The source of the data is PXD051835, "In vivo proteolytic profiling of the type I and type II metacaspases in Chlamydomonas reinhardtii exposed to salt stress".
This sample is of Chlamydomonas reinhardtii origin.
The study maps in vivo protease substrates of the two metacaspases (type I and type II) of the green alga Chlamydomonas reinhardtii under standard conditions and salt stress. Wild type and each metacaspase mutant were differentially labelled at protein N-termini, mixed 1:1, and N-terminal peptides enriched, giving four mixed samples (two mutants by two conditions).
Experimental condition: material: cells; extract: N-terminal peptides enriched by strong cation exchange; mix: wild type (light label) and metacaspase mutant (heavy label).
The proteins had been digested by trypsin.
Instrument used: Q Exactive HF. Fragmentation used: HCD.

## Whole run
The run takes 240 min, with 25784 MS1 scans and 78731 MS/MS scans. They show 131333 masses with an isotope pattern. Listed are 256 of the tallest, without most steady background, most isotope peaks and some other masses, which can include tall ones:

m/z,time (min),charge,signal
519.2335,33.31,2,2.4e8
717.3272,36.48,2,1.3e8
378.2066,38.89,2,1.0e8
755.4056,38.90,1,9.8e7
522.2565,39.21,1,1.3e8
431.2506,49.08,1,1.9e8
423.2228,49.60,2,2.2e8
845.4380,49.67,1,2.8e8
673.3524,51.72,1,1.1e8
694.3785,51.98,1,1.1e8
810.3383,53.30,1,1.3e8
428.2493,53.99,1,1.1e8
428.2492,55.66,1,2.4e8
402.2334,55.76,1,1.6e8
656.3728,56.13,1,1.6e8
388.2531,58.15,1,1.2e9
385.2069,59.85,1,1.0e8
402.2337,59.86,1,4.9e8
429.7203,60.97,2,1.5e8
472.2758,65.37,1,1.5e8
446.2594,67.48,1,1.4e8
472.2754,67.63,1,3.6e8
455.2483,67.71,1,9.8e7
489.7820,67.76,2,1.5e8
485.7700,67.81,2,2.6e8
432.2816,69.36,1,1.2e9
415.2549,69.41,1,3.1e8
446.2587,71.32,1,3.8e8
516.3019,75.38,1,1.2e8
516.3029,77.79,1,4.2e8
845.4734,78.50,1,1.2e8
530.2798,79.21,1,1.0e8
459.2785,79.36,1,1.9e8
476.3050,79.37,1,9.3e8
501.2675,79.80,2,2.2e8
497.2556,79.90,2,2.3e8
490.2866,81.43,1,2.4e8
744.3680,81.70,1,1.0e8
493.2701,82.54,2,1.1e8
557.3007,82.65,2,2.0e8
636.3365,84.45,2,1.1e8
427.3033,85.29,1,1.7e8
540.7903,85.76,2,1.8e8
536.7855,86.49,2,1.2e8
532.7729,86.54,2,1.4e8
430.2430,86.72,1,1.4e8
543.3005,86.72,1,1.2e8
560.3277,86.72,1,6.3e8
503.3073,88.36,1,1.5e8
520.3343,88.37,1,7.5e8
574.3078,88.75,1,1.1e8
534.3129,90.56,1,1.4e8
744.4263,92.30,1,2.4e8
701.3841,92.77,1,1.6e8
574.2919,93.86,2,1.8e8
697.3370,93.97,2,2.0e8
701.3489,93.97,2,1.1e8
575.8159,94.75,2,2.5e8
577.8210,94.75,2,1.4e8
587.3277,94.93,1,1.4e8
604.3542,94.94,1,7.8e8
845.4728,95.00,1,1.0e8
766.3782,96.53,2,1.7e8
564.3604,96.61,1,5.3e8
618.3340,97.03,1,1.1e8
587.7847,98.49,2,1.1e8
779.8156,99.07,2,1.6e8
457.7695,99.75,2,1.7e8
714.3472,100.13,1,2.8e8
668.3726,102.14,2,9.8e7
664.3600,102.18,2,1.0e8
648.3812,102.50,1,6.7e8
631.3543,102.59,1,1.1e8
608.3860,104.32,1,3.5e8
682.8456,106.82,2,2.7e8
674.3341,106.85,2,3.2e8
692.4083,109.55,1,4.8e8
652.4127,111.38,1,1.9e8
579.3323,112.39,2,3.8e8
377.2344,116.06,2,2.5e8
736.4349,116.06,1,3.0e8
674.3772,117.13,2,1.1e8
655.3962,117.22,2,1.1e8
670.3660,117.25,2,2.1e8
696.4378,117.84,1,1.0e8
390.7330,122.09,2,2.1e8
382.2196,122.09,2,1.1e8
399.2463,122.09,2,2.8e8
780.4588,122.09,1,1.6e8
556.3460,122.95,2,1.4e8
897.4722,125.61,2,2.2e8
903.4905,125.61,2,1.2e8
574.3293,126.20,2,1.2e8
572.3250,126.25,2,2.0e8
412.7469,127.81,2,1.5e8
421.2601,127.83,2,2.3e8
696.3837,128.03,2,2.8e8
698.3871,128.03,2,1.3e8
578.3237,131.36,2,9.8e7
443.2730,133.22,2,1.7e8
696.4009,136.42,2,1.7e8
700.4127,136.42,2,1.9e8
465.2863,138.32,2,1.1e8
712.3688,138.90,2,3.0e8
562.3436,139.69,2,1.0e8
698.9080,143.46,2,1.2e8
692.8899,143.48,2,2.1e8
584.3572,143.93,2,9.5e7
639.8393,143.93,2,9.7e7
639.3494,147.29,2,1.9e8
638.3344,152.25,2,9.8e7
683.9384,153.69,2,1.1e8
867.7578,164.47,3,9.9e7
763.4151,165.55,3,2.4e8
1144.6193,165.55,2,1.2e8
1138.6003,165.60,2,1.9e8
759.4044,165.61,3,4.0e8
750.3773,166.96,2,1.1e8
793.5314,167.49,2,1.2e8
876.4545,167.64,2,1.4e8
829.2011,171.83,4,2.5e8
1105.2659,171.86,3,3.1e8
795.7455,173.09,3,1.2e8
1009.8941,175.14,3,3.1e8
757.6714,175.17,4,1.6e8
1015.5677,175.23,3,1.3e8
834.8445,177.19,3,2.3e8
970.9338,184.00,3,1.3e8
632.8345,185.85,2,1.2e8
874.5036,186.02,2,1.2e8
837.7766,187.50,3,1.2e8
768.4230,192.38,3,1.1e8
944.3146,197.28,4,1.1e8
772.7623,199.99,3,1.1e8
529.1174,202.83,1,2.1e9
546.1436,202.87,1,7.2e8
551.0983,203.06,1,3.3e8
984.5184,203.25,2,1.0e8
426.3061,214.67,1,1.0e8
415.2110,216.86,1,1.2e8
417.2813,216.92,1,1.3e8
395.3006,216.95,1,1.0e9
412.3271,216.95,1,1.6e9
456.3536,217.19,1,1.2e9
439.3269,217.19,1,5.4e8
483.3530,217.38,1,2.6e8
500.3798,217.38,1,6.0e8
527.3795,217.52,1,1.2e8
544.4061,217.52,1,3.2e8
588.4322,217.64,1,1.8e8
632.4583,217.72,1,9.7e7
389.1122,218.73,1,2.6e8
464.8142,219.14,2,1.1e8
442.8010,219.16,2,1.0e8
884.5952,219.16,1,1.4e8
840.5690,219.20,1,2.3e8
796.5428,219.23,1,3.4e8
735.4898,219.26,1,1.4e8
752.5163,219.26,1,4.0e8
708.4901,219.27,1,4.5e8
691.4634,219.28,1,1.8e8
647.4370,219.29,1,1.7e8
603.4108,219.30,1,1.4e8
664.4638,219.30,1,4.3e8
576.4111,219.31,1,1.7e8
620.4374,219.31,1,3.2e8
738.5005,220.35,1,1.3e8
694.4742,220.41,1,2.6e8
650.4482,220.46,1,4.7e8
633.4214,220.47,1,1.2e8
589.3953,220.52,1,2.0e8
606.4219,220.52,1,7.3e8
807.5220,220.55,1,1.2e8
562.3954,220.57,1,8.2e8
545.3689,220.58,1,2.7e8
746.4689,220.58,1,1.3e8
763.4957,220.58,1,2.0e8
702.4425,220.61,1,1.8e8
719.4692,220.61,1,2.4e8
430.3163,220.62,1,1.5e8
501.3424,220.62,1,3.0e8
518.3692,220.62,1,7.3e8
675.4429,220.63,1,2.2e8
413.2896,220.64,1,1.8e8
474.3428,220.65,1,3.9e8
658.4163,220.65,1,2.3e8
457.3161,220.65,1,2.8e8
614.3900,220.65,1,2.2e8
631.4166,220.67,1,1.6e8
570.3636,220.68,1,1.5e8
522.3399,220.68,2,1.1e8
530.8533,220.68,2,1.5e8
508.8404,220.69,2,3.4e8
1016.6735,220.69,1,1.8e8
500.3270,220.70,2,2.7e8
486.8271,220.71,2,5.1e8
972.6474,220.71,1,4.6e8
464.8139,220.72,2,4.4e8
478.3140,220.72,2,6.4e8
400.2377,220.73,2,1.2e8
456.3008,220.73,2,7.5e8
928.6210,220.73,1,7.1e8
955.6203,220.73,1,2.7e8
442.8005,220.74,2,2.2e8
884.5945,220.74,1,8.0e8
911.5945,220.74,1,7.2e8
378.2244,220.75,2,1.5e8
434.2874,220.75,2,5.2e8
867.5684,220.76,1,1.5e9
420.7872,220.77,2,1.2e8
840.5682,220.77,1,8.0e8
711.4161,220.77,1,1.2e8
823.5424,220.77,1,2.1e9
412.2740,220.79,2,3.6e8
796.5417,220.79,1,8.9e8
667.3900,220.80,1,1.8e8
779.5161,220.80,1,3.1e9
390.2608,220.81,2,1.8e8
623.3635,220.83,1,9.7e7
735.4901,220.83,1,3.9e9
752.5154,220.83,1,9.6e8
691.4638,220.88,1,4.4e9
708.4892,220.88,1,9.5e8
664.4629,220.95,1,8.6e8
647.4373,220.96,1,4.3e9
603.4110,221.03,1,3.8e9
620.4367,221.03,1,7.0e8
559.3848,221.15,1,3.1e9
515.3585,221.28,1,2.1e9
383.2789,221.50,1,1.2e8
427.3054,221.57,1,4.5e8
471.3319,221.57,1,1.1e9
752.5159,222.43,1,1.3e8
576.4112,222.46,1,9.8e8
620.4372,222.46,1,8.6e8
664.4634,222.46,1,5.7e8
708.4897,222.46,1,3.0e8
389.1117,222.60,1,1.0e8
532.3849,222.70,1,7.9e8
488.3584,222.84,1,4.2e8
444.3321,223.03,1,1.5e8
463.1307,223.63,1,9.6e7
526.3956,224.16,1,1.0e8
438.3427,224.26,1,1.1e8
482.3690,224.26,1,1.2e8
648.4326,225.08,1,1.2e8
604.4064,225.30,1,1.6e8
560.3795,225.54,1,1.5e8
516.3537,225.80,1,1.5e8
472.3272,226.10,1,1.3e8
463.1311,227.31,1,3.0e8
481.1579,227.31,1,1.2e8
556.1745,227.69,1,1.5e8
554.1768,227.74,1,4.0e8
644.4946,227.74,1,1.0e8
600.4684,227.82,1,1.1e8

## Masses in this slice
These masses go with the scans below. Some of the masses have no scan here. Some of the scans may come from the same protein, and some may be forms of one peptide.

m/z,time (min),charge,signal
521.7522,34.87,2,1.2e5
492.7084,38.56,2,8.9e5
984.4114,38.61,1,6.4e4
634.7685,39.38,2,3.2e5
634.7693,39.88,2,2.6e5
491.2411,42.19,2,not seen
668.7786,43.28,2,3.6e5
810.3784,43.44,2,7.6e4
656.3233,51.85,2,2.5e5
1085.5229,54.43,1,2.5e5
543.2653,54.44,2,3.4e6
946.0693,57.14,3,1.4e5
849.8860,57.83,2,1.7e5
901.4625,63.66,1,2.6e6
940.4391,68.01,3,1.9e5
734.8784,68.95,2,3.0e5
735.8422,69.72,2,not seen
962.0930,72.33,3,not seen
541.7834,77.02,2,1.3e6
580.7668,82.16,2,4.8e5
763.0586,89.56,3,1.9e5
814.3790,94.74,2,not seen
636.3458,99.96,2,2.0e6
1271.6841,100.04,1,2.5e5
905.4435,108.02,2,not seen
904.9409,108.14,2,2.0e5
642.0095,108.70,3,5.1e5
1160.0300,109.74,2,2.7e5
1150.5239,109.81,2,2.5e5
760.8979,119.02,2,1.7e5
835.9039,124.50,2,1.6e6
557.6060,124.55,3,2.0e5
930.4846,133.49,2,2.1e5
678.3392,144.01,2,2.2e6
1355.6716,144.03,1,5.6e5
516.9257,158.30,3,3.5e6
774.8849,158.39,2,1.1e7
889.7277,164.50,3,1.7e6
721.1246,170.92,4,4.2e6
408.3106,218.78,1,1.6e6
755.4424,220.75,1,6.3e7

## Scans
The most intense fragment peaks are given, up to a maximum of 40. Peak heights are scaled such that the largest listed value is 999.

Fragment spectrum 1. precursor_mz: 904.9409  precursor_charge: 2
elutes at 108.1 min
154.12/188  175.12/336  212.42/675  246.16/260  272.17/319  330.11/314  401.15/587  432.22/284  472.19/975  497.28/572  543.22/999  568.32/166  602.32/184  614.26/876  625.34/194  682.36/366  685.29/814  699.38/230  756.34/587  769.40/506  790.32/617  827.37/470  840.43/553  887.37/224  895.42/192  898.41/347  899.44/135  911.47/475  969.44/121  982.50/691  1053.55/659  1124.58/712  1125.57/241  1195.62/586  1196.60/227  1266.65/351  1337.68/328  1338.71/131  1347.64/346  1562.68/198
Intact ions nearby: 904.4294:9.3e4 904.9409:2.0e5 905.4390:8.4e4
Assignment: [-17.0265]-QAM[+15.9949]AAAAAAAAAASGGAPQPR - confident, 99%
Source protein: SBP-type domain-containing protein (CHLRE_07g325738v5, A0A2K3DJE7)
Identified fragments: y1 = 175.12 | y2 = 272.17 | b3 = 330.11 | b4 = 401.15 | b5 = 472.19 | y4 = 497.28 | b6 = 543.22 | y5 = 568.32 | b7 = 614.26 | y6 = 625.34 | y7 = 682.36 | b8 = 685.29 | b9 = 756.34 | y8 = 769.40 | b10 = 827.37 | y9 = 840.43 | b11 = 898.41 | y10 = 911.47 | b12 = 969.44 | y11 = 982.50 | y12 = 1053.55 | y13 = 1124.58 | y14 = 1195.62 | y15 = 1266.65 | y16 = 1337.68

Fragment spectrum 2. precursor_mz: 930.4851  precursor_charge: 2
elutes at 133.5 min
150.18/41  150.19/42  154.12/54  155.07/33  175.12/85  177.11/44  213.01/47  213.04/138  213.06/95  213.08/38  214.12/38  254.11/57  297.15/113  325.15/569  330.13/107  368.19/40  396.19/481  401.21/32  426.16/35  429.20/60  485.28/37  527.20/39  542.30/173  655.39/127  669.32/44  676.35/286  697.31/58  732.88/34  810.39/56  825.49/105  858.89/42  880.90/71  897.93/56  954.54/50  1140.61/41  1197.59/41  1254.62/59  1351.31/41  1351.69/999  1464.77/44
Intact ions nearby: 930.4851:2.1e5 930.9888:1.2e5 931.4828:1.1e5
Assignment: [-17.0265]-QAAAALPGGGEEGILGPAAAR - confident, 99%
Source protein: phytol kinase (CHLRE_16g671050v5, A0A2K3CUH6)
Identified fragments: y1 = 175.12 | AAA internal = 214.12 | b3 = 254.11 | a4 = 297.15 | b4 = 325.15 | a5 = 368.19 | b5 = 396.19 | EEGI internal = 429.20 | y5 = 485.28 | y6 = 542.30 | y7 = 655.39 | y15^2+ = 676.35 | y16^2+ = 732.88 | y9 = 825.49 | y10 = 954.54 | y12 = 1140.61 | y14 = 1254.62 | y15 = 1351.69 | y16 = 1464.77

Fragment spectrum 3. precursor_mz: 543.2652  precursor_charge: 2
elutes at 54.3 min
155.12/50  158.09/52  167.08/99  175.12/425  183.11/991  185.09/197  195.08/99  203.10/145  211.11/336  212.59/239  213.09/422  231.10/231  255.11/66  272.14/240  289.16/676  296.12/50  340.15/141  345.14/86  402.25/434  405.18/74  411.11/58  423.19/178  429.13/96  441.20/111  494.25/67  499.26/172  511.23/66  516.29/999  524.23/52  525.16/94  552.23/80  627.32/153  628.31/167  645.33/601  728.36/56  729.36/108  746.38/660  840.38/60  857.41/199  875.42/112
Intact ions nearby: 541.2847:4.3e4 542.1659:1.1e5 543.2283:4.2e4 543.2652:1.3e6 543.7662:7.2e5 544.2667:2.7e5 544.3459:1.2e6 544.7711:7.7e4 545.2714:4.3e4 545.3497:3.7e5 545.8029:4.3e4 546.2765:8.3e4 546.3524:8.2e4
Assignment: [-17.0265]-QVETENINR - confident, 99%
Source protein: Coiled-coil domain-containing protein (CHLRE_14g629500v5, A0A2K3CYL1)
Identified fragments: y1-NH3 = 158.09 | y1 = 175.12 | a2 = 183.11 | ET-CO internal = 203.10 | b2 = 211.11 | ET-H2O internal = 213.09 | ET internal = 231.10 | y2-NH3 = 272.14 | y2 = 289.16 | b3 = 340.15 | TEN internal = 345.14 | y3 = 402.25 | b4-H2O = 423.19 | b4 = 441.20 | y4-NH3 = 499.26 | y4 = 516.29 | b5-H2O = 552.23 | y5-H2O = 627.32 | y5-NH3 = 628.31 | y5 = 645.33 | y6-H2O = 728.36 | y6-NH3 = 729.36 | y6 = 746.38 | y7-H2O = 857.41 | y7 = 875.42

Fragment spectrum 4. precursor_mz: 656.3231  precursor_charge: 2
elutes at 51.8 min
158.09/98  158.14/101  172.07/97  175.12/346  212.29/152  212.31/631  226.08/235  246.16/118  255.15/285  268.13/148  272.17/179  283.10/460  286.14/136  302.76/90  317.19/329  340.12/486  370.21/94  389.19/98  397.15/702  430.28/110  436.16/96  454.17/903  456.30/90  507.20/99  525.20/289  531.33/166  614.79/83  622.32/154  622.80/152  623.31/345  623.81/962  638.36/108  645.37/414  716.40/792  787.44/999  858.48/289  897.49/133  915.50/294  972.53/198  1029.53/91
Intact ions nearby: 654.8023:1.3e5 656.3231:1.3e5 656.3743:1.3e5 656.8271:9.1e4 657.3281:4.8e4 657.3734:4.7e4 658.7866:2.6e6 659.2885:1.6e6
Assignment: AN[-17.0265]GGGGGAAANTIAAR - leaning, 70%
Source protein: non-specific serine/threonine protein kinase (CHLRE_04g226200v5, A0A2K3DUN0), if the peptide is right
Identified fragments: y1-NH3 = 158.09 | GGG internal = 172.07 | y1 = 175.12 | b3 = 226.08 | y2 = 246.16 | b4 = 283.10 | y3 = 317.19 | b5 = 340.12 | b6 = 397.15 | y4 = 430.28 | b7-H2O = 436.16 | b7 = 454.17 | b8 = 525.20 | y5 = 531.33 | y6 = 645.37 | y7 = 716.40 | y8 = 787.44 | y9 = 858.48 | y10-H2O = 897.49 | y10 = 915.50 | y11 = 972.53 | y12 = 1029.53

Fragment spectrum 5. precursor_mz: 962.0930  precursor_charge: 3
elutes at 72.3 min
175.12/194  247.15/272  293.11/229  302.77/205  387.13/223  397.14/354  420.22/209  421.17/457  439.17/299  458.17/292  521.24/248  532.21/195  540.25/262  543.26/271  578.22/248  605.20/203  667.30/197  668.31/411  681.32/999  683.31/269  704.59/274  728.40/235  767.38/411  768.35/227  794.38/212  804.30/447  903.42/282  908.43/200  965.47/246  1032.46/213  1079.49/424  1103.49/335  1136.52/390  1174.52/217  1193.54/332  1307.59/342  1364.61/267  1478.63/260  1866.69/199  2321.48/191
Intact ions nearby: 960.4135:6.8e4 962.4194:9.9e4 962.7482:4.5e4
Assignment: EGGGGGYPM[+15.9949]GGIASAAGGGGGGGGGGGGGISSSGSTR - fairly confident, 90%
Source protein: Uncharacterized protein (CHLRE_15g634750v5, A0A2K3CWC7)
Identified fragments: y1 = 175.12 | b6-H2O = 397.14 | y4 = 420.22 | y13^2+ = 540.25 | PM[+15.9949]GGIA internal = 543.26 | b7 = 578.22 | y7 = 681.32 | y21^2+ = 768.35 | b9-H2O = 804.30 | y10 = 908.43 | y11 = 965.47 | y13 = 1079.49 | y14 = 1136.52 | y15 = 1193.54 | y17 = 1307.59 | y18 = 1364.61

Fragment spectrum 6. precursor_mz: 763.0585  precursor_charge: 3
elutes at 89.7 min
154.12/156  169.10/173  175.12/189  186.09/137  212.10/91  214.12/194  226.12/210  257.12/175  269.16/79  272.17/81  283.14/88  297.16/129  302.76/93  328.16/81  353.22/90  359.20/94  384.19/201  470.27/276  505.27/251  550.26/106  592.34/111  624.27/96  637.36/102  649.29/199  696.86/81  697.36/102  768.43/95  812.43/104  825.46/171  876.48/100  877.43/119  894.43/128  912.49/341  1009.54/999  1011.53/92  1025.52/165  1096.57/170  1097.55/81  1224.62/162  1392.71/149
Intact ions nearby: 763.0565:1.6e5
Assignment: ANAAANAGPGVPAGASPSGGQLPTPR picked at isotope +1 - fairly confident, 95%
Source protein: SM/Sec1-family protein (CHLRE_07g333950v5, A0A2K3DK28)
Identified fragments: PA internal = 169.10 | y1 = 175.12 | b2 = 186.09 | GPG internal = 212.10 | AAA internal = 214.12 | AGP internal = 226.12 | b3 = 257.12 | y2 = 272.17 | AGPG internal = 283.14 | PAGA internal = 297.16 | b4 = 328.16 | PAGAS internal = 384.19 | y4 = 470.27 | y10^2+ = 505.27 | b8-NH3 = 624.27 | y15^2+ = 696.86 | y15^2+ iso1 = 697.36 | y7 = 768.43 | y8 = 825.46 | b11-NH3 = 877.43 | b11 = 894.43 | y9 = 912.49 | y10 = 1009.54 | y11 = 1096.57 | y13 = 1224.62 | y15 = 1392.71

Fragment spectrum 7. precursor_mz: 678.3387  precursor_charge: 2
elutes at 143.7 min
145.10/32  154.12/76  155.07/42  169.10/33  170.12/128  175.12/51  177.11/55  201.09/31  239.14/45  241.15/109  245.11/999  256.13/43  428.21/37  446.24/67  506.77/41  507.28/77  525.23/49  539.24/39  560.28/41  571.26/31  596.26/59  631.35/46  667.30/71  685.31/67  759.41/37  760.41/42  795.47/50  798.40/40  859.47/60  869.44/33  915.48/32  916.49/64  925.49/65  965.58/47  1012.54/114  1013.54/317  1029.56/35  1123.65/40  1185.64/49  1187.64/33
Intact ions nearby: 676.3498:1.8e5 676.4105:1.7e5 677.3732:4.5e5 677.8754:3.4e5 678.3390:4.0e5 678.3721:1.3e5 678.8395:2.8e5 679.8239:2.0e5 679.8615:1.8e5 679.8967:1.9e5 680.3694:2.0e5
Assignment: EQGLDAALAEIPE - fairly confident, 90%
Source protein: DOMON domain-containing protein (CHLRE_06g278103v5, A0A2K3DNU6)
Identified fragments: AE internal = 201.09 | y2 = 245.11 | b4 = 428.21 | b5-H2O = 525.23 | b6-H2O = 596.26 | b7-H2O = 667.30 | b7 = 685.31 | b8 = 798.40 | b9 = 869.44

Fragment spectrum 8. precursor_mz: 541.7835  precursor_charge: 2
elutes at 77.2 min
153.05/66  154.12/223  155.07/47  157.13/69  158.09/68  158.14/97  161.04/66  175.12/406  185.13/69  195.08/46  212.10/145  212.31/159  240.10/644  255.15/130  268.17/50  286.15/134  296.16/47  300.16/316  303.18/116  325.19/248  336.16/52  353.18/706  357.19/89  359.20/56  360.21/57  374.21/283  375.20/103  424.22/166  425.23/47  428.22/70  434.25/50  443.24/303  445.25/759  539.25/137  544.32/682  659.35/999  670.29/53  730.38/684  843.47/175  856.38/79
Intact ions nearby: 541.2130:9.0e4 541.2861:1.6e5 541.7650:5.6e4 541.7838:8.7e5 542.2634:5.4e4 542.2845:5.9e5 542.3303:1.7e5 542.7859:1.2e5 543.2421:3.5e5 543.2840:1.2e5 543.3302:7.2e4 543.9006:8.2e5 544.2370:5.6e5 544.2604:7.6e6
Assignment: [-17.0265]-QQLADVAAQR - confident, 99%
Source protein: Methyl-accepting transducer domain-containing protein (CHLRE_12g560450v5, A0A2K3D5H8)
Identified fragments: LA-CO internal = 157.13 | y1-NH3 = 158.09 | y1 = 175.12 | LA internal = 185.13 | a2 = 212.10 | b2 = 240.10 | y2-NH3 = 286.15 | LAD internal = 300.16 | y2 = 303.18 | a3 = 325.19 | b3-NH3 = 336.16 | b3 = 353.18 | y3-NH3 = 357.19 | y3 = 374.21 | b4 = 424.22 | y4-NH3 = 428.22 | y4 = 445.25 | b5 = 539.25 | y5 = 544.32 | y6 = 659.35 | y7 = 730.38 | y8 = 843.47

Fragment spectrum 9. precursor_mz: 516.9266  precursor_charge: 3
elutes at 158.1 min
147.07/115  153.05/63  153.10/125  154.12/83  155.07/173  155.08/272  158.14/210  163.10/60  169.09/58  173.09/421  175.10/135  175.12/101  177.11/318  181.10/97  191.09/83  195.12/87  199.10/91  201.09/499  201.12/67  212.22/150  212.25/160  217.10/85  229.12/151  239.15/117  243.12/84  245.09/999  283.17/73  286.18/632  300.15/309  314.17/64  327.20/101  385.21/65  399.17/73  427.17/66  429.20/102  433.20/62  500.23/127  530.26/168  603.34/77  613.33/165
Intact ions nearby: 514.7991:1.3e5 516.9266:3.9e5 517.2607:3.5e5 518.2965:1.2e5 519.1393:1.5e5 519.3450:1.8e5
Assignment: AEVEALATSFPM[+15.9949]PGL - confident, 99%
Source protein: Serine hydroxymethyltransferase (CHLRE_09g411900v5, A8J4R9)
Identified fragments: a2 = 173.09 | b2 = 201.09 | y3 = 286.18 | b3 = 300.15 | EAL internal = 314.17 | EALA internal = 385.21 | PM[+15.9949]PG internal = 399.17 | b4 = 429.20 | y4 = 433.20 | b5 = 500.23 | y5 = 530.26 | b6 = 613.33

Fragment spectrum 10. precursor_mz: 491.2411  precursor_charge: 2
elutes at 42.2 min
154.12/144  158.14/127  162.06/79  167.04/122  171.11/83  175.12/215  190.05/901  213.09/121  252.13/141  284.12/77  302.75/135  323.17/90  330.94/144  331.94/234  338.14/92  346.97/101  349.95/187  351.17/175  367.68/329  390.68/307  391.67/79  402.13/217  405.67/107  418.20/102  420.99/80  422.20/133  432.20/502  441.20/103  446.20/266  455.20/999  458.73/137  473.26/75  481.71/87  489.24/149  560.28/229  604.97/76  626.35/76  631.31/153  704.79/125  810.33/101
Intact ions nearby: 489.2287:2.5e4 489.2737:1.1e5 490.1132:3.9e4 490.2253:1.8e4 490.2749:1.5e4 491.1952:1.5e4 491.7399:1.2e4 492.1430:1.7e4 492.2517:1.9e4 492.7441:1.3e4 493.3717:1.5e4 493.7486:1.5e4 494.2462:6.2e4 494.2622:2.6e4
Assignment: [-17.0265]-QPAAAAAAGDR - fairly confident, 85%
Source protein: Uncharacterized protein (CHLRE_09g400850v5, A0A2K3DCU6)
Identified fragments: y1 = 175.12 | a3 = 252.13 | a4 = 323.17 | b4 = 351.17 | y4 = 418.20 | b5 = 422.20 | y5 = 489.24 | y6 = 560.28 | y7 = 631.31

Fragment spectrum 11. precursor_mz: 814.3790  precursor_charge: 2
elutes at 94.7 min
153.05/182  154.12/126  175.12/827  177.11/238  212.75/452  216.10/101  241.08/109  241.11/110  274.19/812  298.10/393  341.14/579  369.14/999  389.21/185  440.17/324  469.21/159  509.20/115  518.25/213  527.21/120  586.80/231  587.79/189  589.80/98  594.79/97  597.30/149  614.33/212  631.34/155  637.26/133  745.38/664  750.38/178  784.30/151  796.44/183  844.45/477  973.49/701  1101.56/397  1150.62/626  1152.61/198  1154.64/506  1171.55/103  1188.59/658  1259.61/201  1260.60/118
Assignment: [-17.0265]-QEGAASQEVNIEDVR - confident, 99%
Source protein: AAA+ ATPase domain-containing protein (CHLRE_02g107050v5, A0A2K3E2P7)
Identified fragments: y1 = 175.12 | SQ internal = 216.10 | b2 = 241.08 | y2 = 274.19 | b3 = 298.10 | a4 = 341.14 | b4 = 369.14 | y3 = 389.21 | b5 = 440.17 | b6-H2O = 509.20 | y4 = 518.25 | b6 = 527.21 | y10^2+ = 594.79 | y5 = 631.34 | b7-H2O = 637.26 | y6 = 745.38 | b8 = 784.30 | y7 = 844.45 | y8 = 973.49 | y9 = 1101.56 | y10-NH3 = 1171.55 | y10 = 1188.59 | y11 = 1259.61

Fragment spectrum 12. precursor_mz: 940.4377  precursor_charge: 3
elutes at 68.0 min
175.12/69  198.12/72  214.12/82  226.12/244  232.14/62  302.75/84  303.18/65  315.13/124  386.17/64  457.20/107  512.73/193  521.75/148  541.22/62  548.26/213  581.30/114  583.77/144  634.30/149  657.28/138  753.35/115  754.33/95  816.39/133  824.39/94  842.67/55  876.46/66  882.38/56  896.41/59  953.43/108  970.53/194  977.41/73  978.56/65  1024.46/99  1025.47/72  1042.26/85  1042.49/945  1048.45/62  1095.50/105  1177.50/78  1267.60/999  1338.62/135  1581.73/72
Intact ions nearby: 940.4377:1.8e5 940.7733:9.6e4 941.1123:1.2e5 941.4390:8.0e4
Assignment: AAAAGDAEPAAGAAAAGDAAPQPEGQEQAAGR picked at isotope +1 - confident, 99%
Source protein: Uncharacterized protein (CHLRE_07g346150v5, A0A2K3DKY6)
Identified fragments: y1 = 175.12 | PQ-CO internal = 198.12 | b3 = 214.12 | PQ internal = 226.12 | y2 = 232.14 | y3 = 303.18 | EGQ internal = 315.13 | QEQ internal = 386.17 | b6 = 457.20 | y10-H2O^2+ = 512.73 | y10^2+ = 521.75 | PEGQE internal = 541.22 | y12^2+ = 634.30 | b8 = 657.28 | b9 = 754.33 | y8 = 816.39 | b11 = 896.41 | b12 = 953.43 | b13 = 1024.46 | y10-NH3 = 1025.47 | y10 = 1042.49 | b14 = 1095.50 | y12 = 1267.60 | y13 = 1338.62 | y16 = 1581.73

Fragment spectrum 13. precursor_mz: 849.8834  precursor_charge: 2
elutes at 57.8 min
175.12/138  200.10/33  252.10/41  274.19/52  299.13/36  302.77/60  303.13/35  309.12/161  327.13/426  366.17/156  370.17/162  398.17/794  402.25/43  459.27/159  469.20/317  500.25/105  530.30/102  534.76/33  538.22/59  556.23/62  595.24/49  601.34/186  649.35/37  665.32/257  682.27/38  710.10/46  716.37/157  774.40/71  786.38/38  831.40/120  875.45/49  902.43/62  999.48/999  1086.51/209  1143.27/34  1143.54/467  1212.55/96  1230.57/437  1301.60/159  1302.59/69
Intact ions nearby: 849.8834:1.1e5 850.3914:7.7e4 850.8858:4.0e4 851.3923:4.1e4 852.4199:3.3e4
Assignment: [-17.0265]-QASGAASGSPADDAAGGAVR - confident, 99%
Source protein: RNA helicase (CHLRE_03g171650v5, A0A2K3DX35)
Identified fragments: y1 = 175.12 | GAA internal = 200.10 | b3-H2O = 252.10 | y2 = 274.19 | a4 = 299.13 | ASGS internal = 303.13 | b4-H2O = 309.12 | b4 = 327.13 | a5 = 370.17 | b5 = 398.17 | y4 = 402.25 | y5 = 459.27 | b6 = 469.20 | y11^2+ = 500.25 | y6 = 530.30 | y12-H2O^2+ = 534.76 | b7-H2O = 538.22 | b8-H2O = 595.24 | y7 = 601.34 | b9-H2O = 682.27 | y8 = 716.37 | y9 = 831.40 | y10 = 902.43 | y11 = 999.48 | y12 = 1086.51 | y13 = 1143.54 | y14 = 1230.57 | y15 = 1301.60

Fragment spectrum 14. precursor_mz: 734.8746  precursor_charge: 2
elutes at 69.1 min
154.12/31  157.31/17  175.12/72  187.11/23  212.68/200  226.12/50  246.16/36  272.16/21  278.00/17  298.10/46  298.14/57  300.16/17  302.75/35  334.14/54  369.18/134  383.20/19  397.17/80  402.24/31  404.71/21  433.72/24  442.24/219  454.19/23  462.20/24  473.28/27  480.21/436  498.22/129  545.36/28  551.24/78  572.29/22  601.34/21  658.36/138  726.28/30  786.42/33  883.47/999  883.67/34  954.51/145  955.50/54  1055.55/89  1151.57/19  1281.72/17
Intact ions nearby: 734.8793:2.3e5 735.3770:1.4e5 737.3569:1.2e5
Assignment: QADVTAPQGGAAGVAR - confident, 99%
Source protein: VASt domain-containing protein (CHLRE_17g730650v5, A0A2K3CQX9)
Identified fragments: y1 = 175.12 | PQ internal = 226.12 | y2 = 246.16 | VTA internal = 272.16 | b3-NH3 = 298.10 | b4-NH3 = 397.17 | y4 = 402.24 | y10-NH3^2+ = 433.72 | y10^2+ = 442.24 | y5 = 473.28 | b5-NH3 = 498.22 | y7 = 601.34 | y8 = 658.36 | y9 = 786.42 | y10 = 883.47 | y11 = 954.51 | y12 = 1055.55

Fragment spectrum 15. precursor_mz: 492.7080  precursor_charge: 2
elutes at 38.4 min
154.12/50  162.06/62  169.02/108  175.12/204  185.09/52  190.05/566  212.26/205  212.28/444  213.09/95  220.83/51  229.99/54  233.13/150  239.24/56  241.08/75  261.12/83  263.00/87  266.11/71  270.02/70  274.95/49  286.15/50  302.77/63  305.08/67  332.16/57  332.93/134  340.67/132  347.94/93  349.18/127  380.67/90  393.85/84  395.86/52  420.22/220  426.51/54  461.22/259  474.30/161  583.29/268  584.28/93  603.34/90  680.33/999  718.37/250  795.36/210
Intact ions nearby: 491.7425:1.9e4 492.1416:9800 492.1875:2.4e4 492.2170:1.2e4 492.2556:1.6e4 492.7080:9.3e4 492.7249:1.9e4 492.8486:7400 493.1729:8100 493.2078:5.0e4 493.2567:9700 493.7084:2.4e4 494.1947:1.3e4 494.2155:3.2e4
Assignment: [+42.0106]-M[+15.9949]DPYASSR - confident, 99%
Source protein: Uncharacterized protein (CHLRE_11g467752v5, A8JBY9)
Identified fragments: a1 = 162.06 | y1 = 175.12 | DP-CO internal = 185.09 | b1 = 190.05 | DP internal = 213.09 | PY-CO internal = 233.13 | b2-CH4SO = 241.08 | PY internal = 261.12 | b2 = 305.08 | y3-NH3 = 332.16 | y6^2+ = 340.67 | y3 = 349.18 | y4 = 420.22 | y5 = 583.29 | y6 = 680.33 | y7 = 795.36

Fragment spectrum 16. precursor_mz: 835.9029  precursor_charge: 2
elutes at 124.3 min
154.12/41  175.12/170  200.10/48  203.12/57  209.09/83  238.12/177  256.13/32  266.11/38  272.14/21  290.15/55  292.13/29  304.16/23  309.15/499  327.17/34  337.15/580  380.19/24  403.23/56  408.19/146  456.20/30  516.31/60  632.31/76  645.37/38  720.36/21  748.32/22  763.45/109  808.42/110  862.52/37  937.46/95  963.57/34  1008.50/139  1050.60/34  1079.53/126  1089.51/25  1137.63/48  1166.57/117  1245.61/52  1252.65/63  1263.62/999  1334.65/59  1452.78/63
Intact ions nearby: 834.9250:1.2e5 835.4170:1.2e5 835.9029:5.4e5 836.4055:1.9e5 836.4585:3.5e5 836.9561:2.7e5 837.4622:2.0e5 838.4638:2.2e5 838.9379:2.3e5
Assignment: [-17.0265]-QPGAAPSAAEYELIDR - confident, 99%
Source protein: SM/Sec1-family protein (CHLRE_07g333950v5, A0A2K3DK28)
Identified fragments: y1 = 175.12 | GAA internal = 200.10 | b2 = 209.09 | a3 = 238.12 | APS internal = 256.13 | b3 = 266.11 | y2 = 290.15 | a4 = 309.15 | AAPS internal = 327.17 | b4 = 337.15 | a5 = 380.19 | y3 = 403.23 | b5 = 408.19 | y4 = 516.31 | y11^2+ = 632.31 | y6 = 808.42 | y7 = 937.46 | y8 = 1008.50 | y9 = 1079.53 | y10 = 1166.57 | y11-H2O = 1245.61 | y11 = 1263.62 | y12 = 1334.65

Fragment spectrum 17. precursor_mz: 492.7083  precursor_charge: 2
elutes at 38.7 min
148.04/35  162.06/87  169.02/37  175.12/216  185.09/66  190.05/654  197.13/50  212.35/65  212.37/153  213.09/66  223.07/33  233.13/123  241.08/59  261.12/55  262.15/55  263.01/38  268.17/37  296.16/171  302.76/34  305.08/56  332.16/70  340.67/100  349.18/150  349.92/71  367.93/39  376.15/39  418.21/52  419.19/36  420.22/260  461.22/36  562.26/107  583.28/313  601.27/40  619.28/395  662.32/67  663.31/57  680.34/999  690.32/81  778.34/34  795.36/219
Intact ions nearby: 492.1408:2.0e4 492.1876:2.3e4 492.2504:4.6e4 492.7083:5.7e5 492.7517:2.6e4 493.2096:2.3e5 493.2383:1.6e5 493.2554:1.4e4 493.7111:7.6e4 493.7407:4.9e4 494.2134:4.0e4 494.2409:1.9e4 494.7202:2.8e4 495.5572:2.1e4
The same precursor as scan 15 and at about the same time. The peaks in common include scan 15's b2, y1, y3, y4, y5, y6, y6^2+ and y7.
Assignment: [+42.0106]-M[+15.9949]DPYASSR - confident, 99%
Source protein: Uncharacterized protein (CHLRE_11g467752v5, A8JBY9)
Identified fragments: a1 = 162.06 | y1 = 175.12 | DP-CO internal = 185.09 | b1 = 190.05 | DP internal = 213.09 | PY-CO internal = 233.13 | b2-CH4SO = 241.08 | PY internal = 261.12 | y2 = 262.15 | b2 = 305.08 | y3-NH3 = 332.16 | y6^2+ = 340.67 | y3 = 349.18 | DPY internal = 376.15 | PYAS internal = 419.19 | y4 = 420.22 | y5 = 583.28 | y6-H2O = 662.32 | y6-NH3 = 663.31 | y6 = 680.34 | y7-NH3 = 778.34 | y7 = 795.36

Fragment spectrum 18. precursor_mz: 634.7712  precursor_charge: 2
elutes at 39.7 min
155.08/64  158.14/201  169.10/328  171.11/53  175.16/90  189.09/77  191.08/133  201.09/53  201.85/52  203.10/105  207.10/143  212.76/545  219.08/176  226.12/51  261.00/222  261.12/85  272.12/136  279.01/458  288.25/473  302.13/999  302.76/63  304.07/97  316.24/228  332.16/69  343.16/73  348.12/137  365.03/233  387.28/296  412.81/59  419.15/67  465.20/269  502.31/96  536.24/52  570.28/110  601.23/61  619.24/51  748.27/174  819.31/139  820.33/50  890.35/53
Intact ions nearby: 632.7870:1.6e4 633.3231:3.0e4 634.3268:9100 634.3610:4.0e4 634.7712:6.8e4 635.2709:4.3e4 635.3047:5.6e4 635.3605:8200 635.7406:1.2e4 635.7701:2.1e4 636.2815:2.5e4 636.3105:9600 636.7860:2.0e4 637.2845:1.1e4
Assignment: M[+15.9949]AEAEAEAAATTS - confident, 99%
Source protein: Uncharacterized protein (CHLRE_08g378100v5, A8IZA6)
Identified fragments: b2-CH4SO = 155.08 | y2-H2O = 189.09 | a2 = 191.08 | y2 = 207.10 | b2 = 219.08 | b3 = 348.12 | b4 = 419.15 | b6-H2O = 601.23 | b6 = 619.24 | b7 = 748.27 | b8 = 819.31 | b9 = 890.35

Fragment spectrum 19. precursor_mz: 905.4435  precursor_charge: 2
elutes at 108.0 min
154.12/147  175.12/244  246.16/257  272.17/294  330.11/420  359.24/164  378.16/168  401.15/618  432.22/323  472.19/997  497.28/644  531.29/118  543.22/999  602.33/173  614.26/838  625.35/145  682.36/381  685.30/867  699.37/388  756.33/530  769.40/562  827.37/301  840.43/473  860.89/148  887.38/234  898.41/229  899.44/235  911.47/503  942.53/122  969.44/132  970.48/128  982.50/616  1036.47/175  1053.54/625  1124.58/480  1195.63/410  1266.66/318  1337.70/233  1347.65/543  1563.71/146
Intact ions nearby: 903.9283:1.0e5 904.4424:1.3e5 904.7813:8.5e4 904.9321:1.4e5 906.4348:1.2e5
Relative to scan 1, this peptide measures about 1.01 Da heavier. Recurring here: that scan's y9, y10, y11, y12, y13, y14, y15 and y16.
Assignment: QAMAAAAAAAAAASGGAPQPR - fairly confident, 90%
Source protein: SBP-type domain-containing protein (CHLRE_07g325738v5, A0A2K3DJE7)
Identified fragments: y1 = 175.12 | y2 = 272.17 | y4 = 497.28 | y6 = 625.35 | y7 = 682.36 | y8 = 769.40 | y9 = 840.43 | b11 = 899.44 | y10 = 911.47 | b12 = 970.48 | y11 = 982.50 | y12 = 1053.54 | y13 = 1124.58 | y14 = 1195.63 | y15 = 1266.66 | y16 = 1337.70

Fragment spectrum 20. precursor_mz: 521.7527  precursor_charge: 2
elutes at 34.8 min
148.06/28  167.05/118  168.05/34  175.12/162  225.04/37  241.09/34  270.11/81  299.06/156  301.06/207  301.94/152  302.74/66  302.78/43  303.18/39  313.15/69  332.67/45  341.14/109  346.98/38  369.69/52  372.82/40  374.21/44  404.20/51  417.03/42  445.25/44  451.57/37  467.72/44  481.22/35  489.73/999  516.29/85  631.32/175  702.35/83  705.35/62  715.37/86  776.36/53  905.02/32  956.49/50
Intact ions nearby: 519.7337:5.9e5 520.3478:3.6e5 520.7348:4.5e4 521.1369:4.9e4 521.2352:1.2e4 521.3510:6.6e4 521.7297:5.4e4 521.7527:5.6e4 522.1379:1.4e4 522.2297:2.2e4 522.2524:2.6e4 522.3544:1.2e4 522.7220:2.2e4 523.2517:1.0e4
Assignment: [-17.0265]-QSAAADAAAQR - confident, 99%
Source protein: RBR-type E3 ubiquitin transferase (CHLRE_03g150850v5, A0A2K3DVN6)
Identified fragments: y1 = 175.12 | b3 = 270.11 | y2 = 303.18 | a4 = 313.15 | b4 = 341.14 | y3 = 374.21 | y4 = 445.25 | y5 = 516.29 | y6 = 631.32 | y7 = 702.35

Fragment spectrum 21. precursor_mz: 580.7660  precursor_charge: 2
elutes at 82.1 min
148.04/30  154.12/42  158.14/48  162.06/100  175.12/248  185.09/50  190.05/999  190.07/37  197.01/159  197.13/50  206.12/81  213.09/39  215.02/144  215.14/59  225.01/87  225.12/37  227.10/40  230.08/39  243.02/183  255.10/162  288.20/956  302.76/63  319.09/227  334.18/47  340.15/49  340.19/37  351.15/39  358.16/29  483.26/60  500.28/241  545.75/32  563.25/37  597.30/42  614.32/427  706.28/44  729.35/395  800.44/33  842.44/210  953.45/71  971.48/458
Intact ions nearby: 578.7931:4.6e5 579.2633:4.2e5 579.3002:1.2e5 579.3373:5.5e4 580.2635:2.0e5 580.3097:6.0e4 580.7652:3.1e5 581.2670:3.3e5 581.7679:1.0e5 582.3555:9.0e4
Assignment: [+42.0106]-M[+15.9949]ELDNPDLR - confident, 99%
Source protein: non-specific serine/threonine protein kinase (CHLRE_04g226200v5, A0A2K3DUN0)
Identified fragments: a1 = 162.06 | y1 = 175.12 | PD-CO internal = 185.09 | b1 = 190.05 | PD internal = 213.09 | DN internal = 230.08 | b2-CH4SO = 255.10 | y2 = 288.20 | b2 = 319.09 | y4-NH3 = 483.26 | y4 = 500.28 | y5-NH3 = 597.30 | y5 = 614.32 | y6 = 729.35 | y7 = 842.44 | y8 = 971.48

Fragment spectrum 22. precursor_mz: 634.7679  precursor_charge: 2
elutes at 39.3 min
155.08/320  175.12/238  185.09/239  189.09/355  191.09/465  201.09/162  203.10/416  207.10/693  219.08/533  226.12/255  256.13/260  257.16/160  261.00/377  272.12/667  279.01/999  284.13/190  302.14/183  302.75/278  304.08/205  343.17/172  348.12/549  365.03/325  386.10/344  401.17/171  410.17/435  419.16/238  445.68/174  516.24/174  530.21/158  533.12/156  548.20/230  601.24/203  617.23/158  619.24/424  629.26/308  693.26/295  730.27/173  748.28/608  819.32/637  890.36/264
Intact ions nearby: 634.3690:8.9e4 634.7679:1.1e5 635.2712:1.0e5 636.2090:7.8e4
The same precursor as scan 18 and at about the same time. Shared peaks include that scan's b2, b3, b4, b6, b7, b8, b9 and y2.
Assignment: M[+15.9949]AEAEAEAAATTS - confident, 99%
Source protein: Uncharacterized protein (CHLRE_08g378100v5, A8IZA6)
Identified fragments: b2-CH4SO = 155.08 | TT-H2O internal = 185.09 | y2-H2O = 189.09 | a2 = 191.09 | AE internal = 201.09 | TT internal = 203.10 | y2 = 207.10 | b2 = 219.08 | AEA internal = 272.12 | b3-CH4SO = 284.13 | b3 = 348.12 | AEAE internal = 401.17 | b4 = 419.16 | b5 = 548.20 | b6-H2O = 601.24 | b6 = 619.24 | b7-H2O = 730.27 | b7 = 748.28 | b8 = 819.32 | b9 = 890.36

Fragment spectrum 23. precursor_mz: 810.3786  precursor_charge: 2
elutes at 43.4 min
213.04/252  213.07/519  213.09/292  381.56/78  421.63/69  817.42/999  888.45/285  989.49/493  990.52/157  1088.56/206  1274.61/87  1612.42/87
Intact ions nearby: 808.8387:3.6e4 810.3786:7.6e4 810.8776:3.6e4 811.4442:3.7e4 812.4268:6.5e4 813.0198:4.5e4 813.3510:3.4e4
Assignment: EDTGEVTAPGASQTTR - fairly confident, 90%
Source protein: Lipid desaturase domain-containing protein (CHLRE_16g673001v5, A0A2K3CVL1)
Identified fragments: y8 = 817.42 | y9 = 888.45 | y10 = 989.49 | y11 = 1088.56 | y13 = 1274.61

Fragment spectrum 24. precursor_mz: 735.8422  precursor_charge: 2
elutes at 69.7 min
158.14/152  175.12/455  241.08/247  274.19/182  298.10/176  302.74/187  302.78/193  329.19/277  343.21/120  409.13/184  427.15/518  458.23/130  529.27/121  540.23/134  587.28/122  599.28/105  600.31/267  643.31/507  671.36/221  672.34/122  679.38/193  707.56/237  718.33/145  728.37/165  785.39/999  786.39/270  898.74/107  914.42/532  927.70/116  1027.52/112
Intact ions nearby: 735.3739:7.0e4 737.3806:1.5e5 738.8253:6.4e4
Assignment: QGEELEGGAAAEGPR - confident, 99%
Source protein: Fumarylacetoacetase (CHLRE_17g732802v5, A0A2K3CR34)
Identified fragments: y1 = 175.12 | b3-NH3 = 298.10 | y3 = 329.19 | b4-NH3 = 427.15 | y4 = 458.23 | y5 = 529.27 | b5-NH3 = 540.23 | y6 = 600.31 | y13^2+ = 643.31 | y8 = 728.37 | y9 = 785.39 | y10 = 914.42 | y11 = 1027.52

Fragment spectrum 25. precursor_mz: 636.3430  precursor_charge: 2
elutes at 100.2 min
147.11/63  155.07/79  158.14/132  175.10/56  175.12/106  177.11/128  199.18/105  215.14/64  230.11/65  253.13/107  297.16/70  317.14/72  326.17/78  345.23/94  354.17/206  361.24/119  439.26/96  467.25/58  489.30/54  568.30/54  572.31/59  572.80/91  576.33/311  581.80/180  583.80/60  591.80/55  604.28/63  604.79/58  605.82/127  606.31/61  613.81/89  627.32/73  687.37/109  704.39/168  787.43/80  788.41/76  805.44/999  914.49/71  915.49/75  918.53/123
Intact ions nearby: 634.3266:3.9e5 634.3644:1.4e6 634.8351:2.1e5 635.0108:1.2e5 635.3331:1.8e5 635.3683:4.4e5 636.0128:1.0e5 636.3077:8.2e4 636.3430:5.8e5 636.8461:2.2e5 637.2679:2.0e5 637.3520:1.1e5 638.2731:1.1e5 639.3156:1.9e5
Assignment: [-17.0265]-QELITQSQTLK - confident, 99%
Source protein: Small ribosomal subunit protein uS2c (rps2-1, O47027)
Identified fragments: y1 = 147.11 | IT internal = 215.14 | TQ internal = 230.11 | TQS internal = 317.14 | a3 = 326.17 | b3 = 354.17 | y3 = 361.24 | b4 = 467.25 | y4 = 489.30 | b5 = 568.30 | y5 = 576.33 | y6-NH3 = 687.37 | y6 = 704.39 | y7-H2O = 787.43 | y7-NH3 = 788.41 | y7 = 805.44 | y8 = 918.53

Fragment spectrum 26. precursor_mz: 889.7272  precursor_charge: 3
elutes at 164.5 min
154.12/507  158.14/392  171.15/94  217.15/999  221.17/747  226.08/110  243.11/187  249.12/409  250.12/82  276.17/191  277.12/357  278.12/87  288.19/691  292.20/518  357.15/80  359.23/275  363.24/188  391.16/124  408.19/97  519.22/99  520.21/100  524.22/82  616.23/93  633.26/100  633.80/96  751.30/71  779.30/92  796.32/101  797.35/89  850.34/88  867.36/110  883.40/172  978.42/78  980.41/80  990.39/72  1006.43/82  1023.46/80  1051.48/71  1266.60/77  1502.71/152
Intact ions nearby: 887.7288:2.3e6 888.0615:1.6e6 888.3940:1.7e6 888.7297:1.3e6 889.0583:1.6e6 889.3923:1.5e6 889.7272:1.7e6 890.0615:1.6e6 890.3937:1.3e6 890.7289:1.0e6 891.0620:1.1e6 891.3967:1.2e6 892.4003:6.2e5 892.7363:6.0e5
Assignment: none found

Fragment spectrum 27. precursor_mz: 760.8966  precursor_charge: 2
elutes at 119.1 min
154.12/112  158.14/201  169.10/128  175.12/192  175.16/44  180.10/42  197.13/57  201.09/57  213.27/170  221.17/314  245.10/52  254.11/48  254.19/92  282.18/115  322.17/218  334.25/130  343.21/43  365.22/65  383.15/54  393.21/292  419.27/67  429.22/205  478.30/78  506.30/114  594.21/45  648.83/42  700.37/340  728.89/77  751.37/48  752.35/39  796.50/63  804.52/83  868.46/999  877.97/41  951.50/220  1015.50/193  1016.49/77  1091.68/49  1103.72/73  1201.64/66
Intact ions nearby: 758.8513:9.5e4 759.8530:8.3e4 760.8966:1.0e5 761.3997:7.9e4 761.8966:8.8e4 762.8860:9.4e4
Assignment: [-17.0265]-QLPAIM[+15.9949]PAPGSVANR - fairly confident, 95%
Source protein: Histone-lysine N-methyltransferase (CHLRE_07g322450v5, A0A2K3DJ44)
Identified fragments: PA internal = 169.10 | y1 = 175.12 | a2 = 197.13 | M[+15.9949]P internal = 245.10 | LPA internal = 282.18 | b3 = 322.17 | a4 = 365.22 | b4 = 393.21 | PAIM[+15.9949] internal = 429.22 | a5 = 478.30 | b5 = 506.30 | y7 = 700.37 | y9 = 868.46 | y10-CH4SO = 951.50 | y10 = 1015.50

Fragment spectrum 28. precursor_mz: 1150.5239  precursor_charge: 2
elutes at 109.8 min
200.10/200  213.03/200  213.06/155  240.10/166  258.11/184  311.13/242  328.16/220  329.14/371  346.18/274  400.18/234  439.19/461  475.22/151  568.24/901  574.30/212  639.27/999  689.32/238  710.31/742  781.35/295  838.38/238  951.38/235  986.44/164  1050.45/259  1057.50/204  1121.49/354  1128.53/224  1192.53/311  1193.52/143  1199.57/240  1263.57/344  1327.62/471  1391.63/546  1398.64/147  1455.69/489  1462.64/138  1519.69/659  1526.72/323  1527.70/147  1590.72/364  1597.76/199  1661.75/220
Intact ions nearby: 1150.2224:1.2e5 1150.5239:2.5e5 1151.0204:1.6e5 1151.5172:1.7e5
Assignment: [-17.0265]-QQAQEAAAGAGAAAAVM[+15.9949]DDVEGGGR - confident, 99%
Source protein: Uncharacterized protein (CHLRE_12g548350v5, A0A2K3D6E0)
Identified fragments: QA internal = 200.10 | b2 = 240.10 | QE internal = 258.11 | b3 = 311.13 | QAQ internal = 328.16 | AQE internal = 329.14 | y4 = 346.18 | AQEA internal = 400.18 | b4 = 439.19 | y5 = 475.22 | b5 = 568.24 | y6 = 574.30 | b6 = 639.27 | y7 = 689.32 | b7 = 710.31 | b8 = 781.35 | b9 = 838.38 | y9 = 951.38 | y22-H2O^2+ = 986.44 | y10 = 1050.45 | y11 = 1121.49 | y12-CH4SO = 1128.53 | y12 = 1192.53 | y13-CH4SO = 1199.57 | y13 = 1263.57 | y15-CH4SO = 1327.62 | y15 = 1391.63 | y17 = 1519.69 | y18-CH4SO = 1526.72 | y18 = 1590.72 | y19-CH4SO = 1597.76 | y19 = 1661.75

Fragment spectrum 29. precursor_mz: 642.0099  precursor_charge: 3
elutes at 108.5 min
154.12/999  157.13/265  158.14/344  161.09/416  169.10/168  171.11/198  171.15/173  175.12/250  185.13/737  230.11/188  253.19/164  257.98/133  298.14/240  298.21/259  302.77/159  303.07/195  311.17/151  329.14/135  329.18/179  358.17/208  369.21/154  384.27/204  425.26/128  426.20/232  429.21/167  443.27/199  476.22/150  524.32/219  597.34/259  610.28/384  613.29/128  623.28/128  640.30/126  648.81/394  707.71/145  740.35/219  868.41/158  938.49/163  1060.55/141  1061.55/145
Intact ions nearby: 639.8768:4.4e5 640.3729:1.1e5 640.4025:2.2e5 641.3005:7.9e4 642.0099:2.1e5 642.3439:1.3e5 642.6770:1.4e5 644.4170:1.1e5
Assignment: LALPAEQSQVQTQQAVAAA - tentative, 60%
Source protein: Methionyl-tRNA formyltransferase, mitochondrial (CHLRE_12g560550v5, A0A2K3D5I7), if the peptide is right
Identified fragments: a2 = 157.13 | y2 = 161.09 | b2 = 185.13 | b3 = 298.21 | b9 = 938.49

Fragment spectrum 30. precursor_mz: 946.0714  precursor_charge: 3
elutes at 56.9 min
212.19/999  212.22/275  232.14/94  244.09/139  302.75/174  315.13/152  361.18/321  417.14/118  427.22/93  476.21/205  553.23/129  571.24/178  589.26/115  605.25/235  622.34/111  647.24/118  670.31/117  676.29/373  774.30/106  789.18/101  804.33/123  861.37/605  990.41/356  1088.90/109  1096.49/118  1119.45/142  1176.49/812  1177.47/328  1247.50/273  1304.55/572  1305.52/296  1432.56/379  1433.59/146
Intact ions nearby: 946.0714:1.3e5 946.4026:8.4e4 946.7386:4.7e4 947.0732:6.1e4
Assignment: SSSAAGGAVAGAGPM[+15.9949]DTGAGAGEEGQAEDEGR - fairly confident, 90%
Source protein: CBS domain-containing protein (CHLRE_02g112600v5, A0A2K3E328)
Identified fragments: y2 = 232.14 | b3-H2O = 244.09 | b4-H2O = 315.13 | y3 = 361.18 | GPM[+15.9949]D internal = 417.14 | y4 = 476.21 | b8-H2O = 571.24 | b8 = 589.26 | y5 = 605.25 | b9-H2O = 670.31 | y6 = 676.29 | y7 = 804.33 | y8 = 861.37 | y9 = 990.41 | y10 = 1119.45 | y11 = 1176.49 | y12 = 1247.50 | y13 = 1304.55

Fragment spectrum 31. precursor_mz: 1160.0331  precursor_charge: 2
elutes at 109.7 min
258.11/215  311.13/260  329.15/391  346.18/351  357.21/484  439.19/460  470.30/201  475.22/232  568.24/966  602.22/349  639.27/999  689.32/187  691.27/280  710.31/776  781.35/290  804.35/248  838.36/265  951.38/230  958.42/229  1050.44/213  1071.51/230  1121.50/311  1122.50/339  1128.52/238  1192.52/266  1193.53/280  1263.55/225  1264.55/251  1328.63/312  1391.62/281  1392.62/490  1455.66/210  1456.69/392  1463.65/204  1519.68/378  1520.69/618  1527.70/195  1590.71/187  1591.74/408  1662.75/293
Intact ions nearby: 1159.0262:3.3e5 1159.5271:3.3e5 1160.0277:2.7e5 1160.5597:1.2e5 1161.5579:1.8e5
Assignment: Q[+0.9840]QAQEAAAGAGAAAAVM[+15.9949]DDVEGGGR picked at isotope +1 - leaning, 80% / QQAQEAAAGAGAAAAVM[+15.9949]DDVEGGGR picked at isotope +2 - doubtful, 10%
Source protein: Uncharacterized protein (CHLRE_12g548350v5, A0A2K3D6E0)
Identified fragments, assuming the first: b2 = 258.11 | b3-H2O = 311.13 | b3 = 329.15 | y4 = 346.18 | b4-H2O = 439.19 | y5 = 475.22 | b5-H2O = 568.24 | b6-H2O = 639.27 | y7 = 689.32 | b7-H2O = 710.31 | b8-H2O = 781.35 | y8 = 804.35 | b9-H2O = 838.36 | y9 = 951.38 | y10 = 1050.44 | y11 = 1121.50 | y11 iso1 = 1122.50 | y12 = 1192.52 | y12 iso1 = 1193.53 | y13 = 1263.55 | y15 = 1391.62 | y15 iso1 = 1392.62 | y17 = 1519.68 | y17 iso1 = 1520.69 | y18 = 1590.71

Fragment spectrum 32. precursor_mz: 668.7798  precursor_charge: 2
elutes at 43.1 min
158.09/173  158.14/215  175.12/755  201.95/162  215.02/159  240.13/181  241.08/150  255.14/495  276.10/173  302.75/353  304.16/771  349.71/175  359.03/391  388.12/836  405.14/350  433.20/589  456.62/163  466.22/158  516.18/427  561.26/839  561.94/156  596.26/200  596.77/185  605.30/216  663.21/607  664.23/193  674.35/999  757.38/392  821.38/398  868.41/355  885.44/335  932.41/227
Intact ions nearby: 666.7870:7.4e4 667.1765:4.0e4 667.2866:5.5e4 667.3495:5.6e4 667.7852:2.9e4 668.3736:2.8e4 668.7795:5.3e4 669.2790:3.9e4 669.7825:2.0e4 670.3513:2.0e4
Assignment: [-17.0265]-QEM[+15.9949]QM[+15.9949]LQEER - confident, 99%
Source protein: Uncharacterized protein (CHLRE_12g525150v5, A0A2K3D4C3)
Identified fragments: y1-NH3 = 158.09 | y1 = 175.12 | b2 = 241.08 | M[+15.9949]Q internal = 276.10 | y2 = 304.16 | b3 = 388.12 | EM[+15.9949]Q internal = 405.14 | y3 = 433.20 | y7-H2O^2+ = 466.22 | b4 = 516.18 | y4 = 561.26 | b5 = 663.21 | y5 = 674.35 | y6-CH4SO = 757.38 | y6 = 821.38 | y7-CH4SO = 885.44 | y7-NH3 = 932.41

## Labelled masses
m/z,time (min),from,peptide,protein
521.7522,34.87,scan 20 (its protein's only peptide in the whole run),[-17.0265]-QSAAADAAAQR,RBR-type E3 ubiquitin transferase (A0A2K3DVN6) (rests on one peptide)
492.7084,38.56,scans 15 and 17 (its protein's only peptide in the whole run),[+42.0106]-M[+15.9949]DPYASSR,Uncharacterized protein (A8JBY9) (rests on one peptide)
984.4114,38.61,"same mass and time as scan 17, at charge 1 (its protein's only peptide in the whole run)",[+42.0106]-M[+15.9949]DPYASSR,Uncharacterized protein (A8JBY9) (rests on one peptide)
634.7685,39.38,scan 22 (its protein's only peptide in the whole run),M[+15.9949]AEAEAEAAATTS,Uncharacterized protein (A8IZA6) (rests on one peptide)
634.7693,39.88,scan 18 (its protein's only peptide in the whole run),M[+15.9949]AEAEAEAAATTS,Uncharacterized protein (A8IZA6) (rests on one peptide)
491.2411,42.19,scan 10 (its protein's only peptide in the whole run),[-17.0265]-QPAAAAAAGDR,Uncharacterized protein (A0A2K3DCU6) (rests on one peptide)
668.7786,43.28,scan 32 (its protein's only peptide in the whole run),[-17.0265]-QEM[+15.9949]QM[+15.9949]LQEER,Uncharacterized protein (A0A2K3D4C3) (rests on one peptide)
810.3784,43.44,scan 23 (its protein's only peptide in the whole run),EDTGEVTAPGASQTTR,Lipid desaturase domain-containing protein (A0A2K3CVL1) (rests on one peptide)
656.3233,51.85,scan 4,AN[-17.0265]GGGGGAAANTIAAR (uncertain),"non-specific serine/threonine protein kinase (A0A2K3DUN0), if the peptide is right"
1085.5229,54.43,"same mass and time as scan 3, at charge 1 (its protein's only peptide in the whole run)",[-17.0265]-QVETENINR,Coiled-coil domain-containing protein (A0A2K3CYL1) (rests on one peptide)
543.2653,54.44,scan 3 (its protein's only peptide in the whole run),[-17.0265]-QVETENINR,Coiled-coil domain-containing protein (A0A2K3CYL1) (rests on one peptide)
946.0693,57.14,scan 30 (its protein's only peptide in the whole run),SSSAAGGAVAGAGPM[+15.9949]DTGAGAGEEGQAEDEGR,CBS domain-containing protein (A0A2K3E328) (rests on one peptide)
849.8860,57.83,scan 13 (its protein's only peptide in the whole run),[-17.0265]-QASGAASGSPADDAAGGAVR,RNA helicase (A0A2K3DX35) (rests on one peptide)
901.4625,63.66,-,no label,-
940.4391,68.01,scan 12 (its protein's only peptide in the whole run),AAAAGDAEPAAGAAAAGDAAPQPEGQEQAAGR picked at isotope +1,Uncharacterized protein (A0A2K3DKY6) (rests on one peptide)
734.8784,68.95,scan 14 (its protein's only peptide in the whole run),QADVTAPQGGAAGVAR,VASt domain-containing protein (A0A2K3CQX9) (rests on one peptide)
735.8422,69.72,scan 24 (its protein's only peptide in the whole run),QGEELEGGAAAEGPR,Fumarylacetoacetase (A0A2K3CR34) (rests on one peptide)
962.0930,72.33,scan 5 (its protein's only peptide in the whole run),EGGGGGYPM[+15.9949]GGIASAAGGGGGGGGGGGGGISSSGSTR,Uncharacterized protein (A0A2K3CWC7) (rests on one peptide)
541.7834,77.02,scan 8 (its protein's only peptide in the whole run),[-17.0265]-QQLADVAAQR,Methyl-accepting transducer domain-containing protein (A0A2K3D5H8) (rests on one peptide)
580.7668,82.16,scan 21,[+42.0106]-M[+15.9949]ELDNPDLR,non-specific serine/threonine protein kinase (A0A2K3DUN0)
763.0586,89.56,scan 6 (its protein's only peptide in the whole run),ANAAANAGPGVPAGASPSGGQLPTPR picked at isotope +1,SM/Sec1-family protein (A0A2K3DK28) (rests on one peptide)
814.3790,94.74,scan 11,[-17.0265]-QEGAASQEVNIEDVR,AAA+ ATPase domain-containing protein (A0A2K3E2P7)
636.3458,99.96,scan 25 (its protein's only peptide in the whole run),[-17.0265]-QELITQSQTLK,rps2-1 (rests on one peptide)
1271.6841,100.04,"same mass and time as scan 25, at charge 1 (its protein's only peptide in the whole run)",[-17.0265]-QELITQSQTLK,rps2-1 (rests on one peptide)
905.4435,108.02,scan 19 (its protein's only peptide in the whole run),QAMAAAAAAAAAASGGAPQPR,SBP-type domain-containing protein (A0A2K3DJE7) (rests on one peptide)
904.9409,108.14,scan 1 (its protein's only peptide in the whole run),[-17.0265]-QAM[+15.9949]AAAAAAAAAASGGAPQPR,SBP-type domain-containing protein (A0A2K3DJE7) (rests on one peptide)
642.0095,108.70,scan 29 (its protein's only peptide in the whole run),LALPAEQSQVQTQQAVAAA (uncertain),"Methionyl-tRNA formyltransferase, mitochondrial (A0A2K3D5I7), if the peptide is right (rests on one peptide)"
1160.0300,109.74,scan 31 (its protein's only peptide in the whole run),Q[+0.9840]QAQEAAAGAGAAAAVM[+15.9949]DDVEGGGR picked at isotope +1 (uncertain),Uncharacterized protein (A0A2K3D6E0) (rests on one peptide)
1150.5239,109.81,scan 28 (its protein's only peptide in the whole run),[-17.0265]-QQAQEAAAGAGAAAAVM[+15.9949]DDVEGGGR,Uncharacterized protein (A0A2K3D6E0) (rests on one peptide)
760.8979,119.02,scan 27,[-17.0265]-QLPAIM[+15.9949]PAPGSVANR,Histone-lysine N-methyltransferase (A0A2K3DJ44)
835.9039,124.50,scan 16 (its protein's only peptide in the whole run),[-17.0265]-QPGAAPSAAEYELIDR,SM/Sec1-family protein (A0A2K3DK28) (rests on one peptide)
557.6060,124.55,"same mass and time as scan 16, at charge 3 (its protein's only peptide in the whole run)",[-17.0265]-QPGAAPSAAEYELIDR,SM/Sec1-family protein (A0A2K3DK28) (rests on one peptide)
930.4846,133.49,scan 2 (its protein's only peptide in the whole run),[-17.0265]-QAAAALPGGGEEGILGPAAAR,phytol kinase (A0A2K3CUH6) (rests on one peptide)
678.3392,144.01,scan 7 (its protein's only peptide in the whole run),EQGLDAALAEIPE,DOMON domain-containing protein (A0A2K3DNU6) (rests on one peptide)
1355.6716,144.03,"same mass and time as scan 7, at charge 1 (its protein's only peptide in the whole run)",EQGLDAALAEIPE,DOMON domain-containing protein (A0A2K3DNU6) (rests on one peptide)
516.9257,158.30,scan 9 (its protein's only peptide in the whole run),AEVEALATSFPM[+15.9949]PGL,Serine hydroxymethyltransferase (A8J4R9) (rests on one peptide)
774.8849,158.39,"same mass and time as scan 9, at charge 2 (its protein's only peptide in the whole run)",AEVEALATSFPM[+15.9949]PGL,Serine hydroxymethyltransferase (A8J4R9) (rests on one peptide)
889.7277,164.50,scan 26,no label,-
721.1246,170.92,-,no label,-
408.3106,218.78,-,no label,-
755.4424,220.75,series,"probably an ethoxylated polymer, one of a series 44.026 Da apart in neutral mass",-

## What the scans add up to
- Scans 6 and 16: 2 peptides of SM/Sec1-family protein (CHLRE_07g333950v5, A0A2K3DK28). These scans cover residues 155-170 and 553-578 of its 626 residues.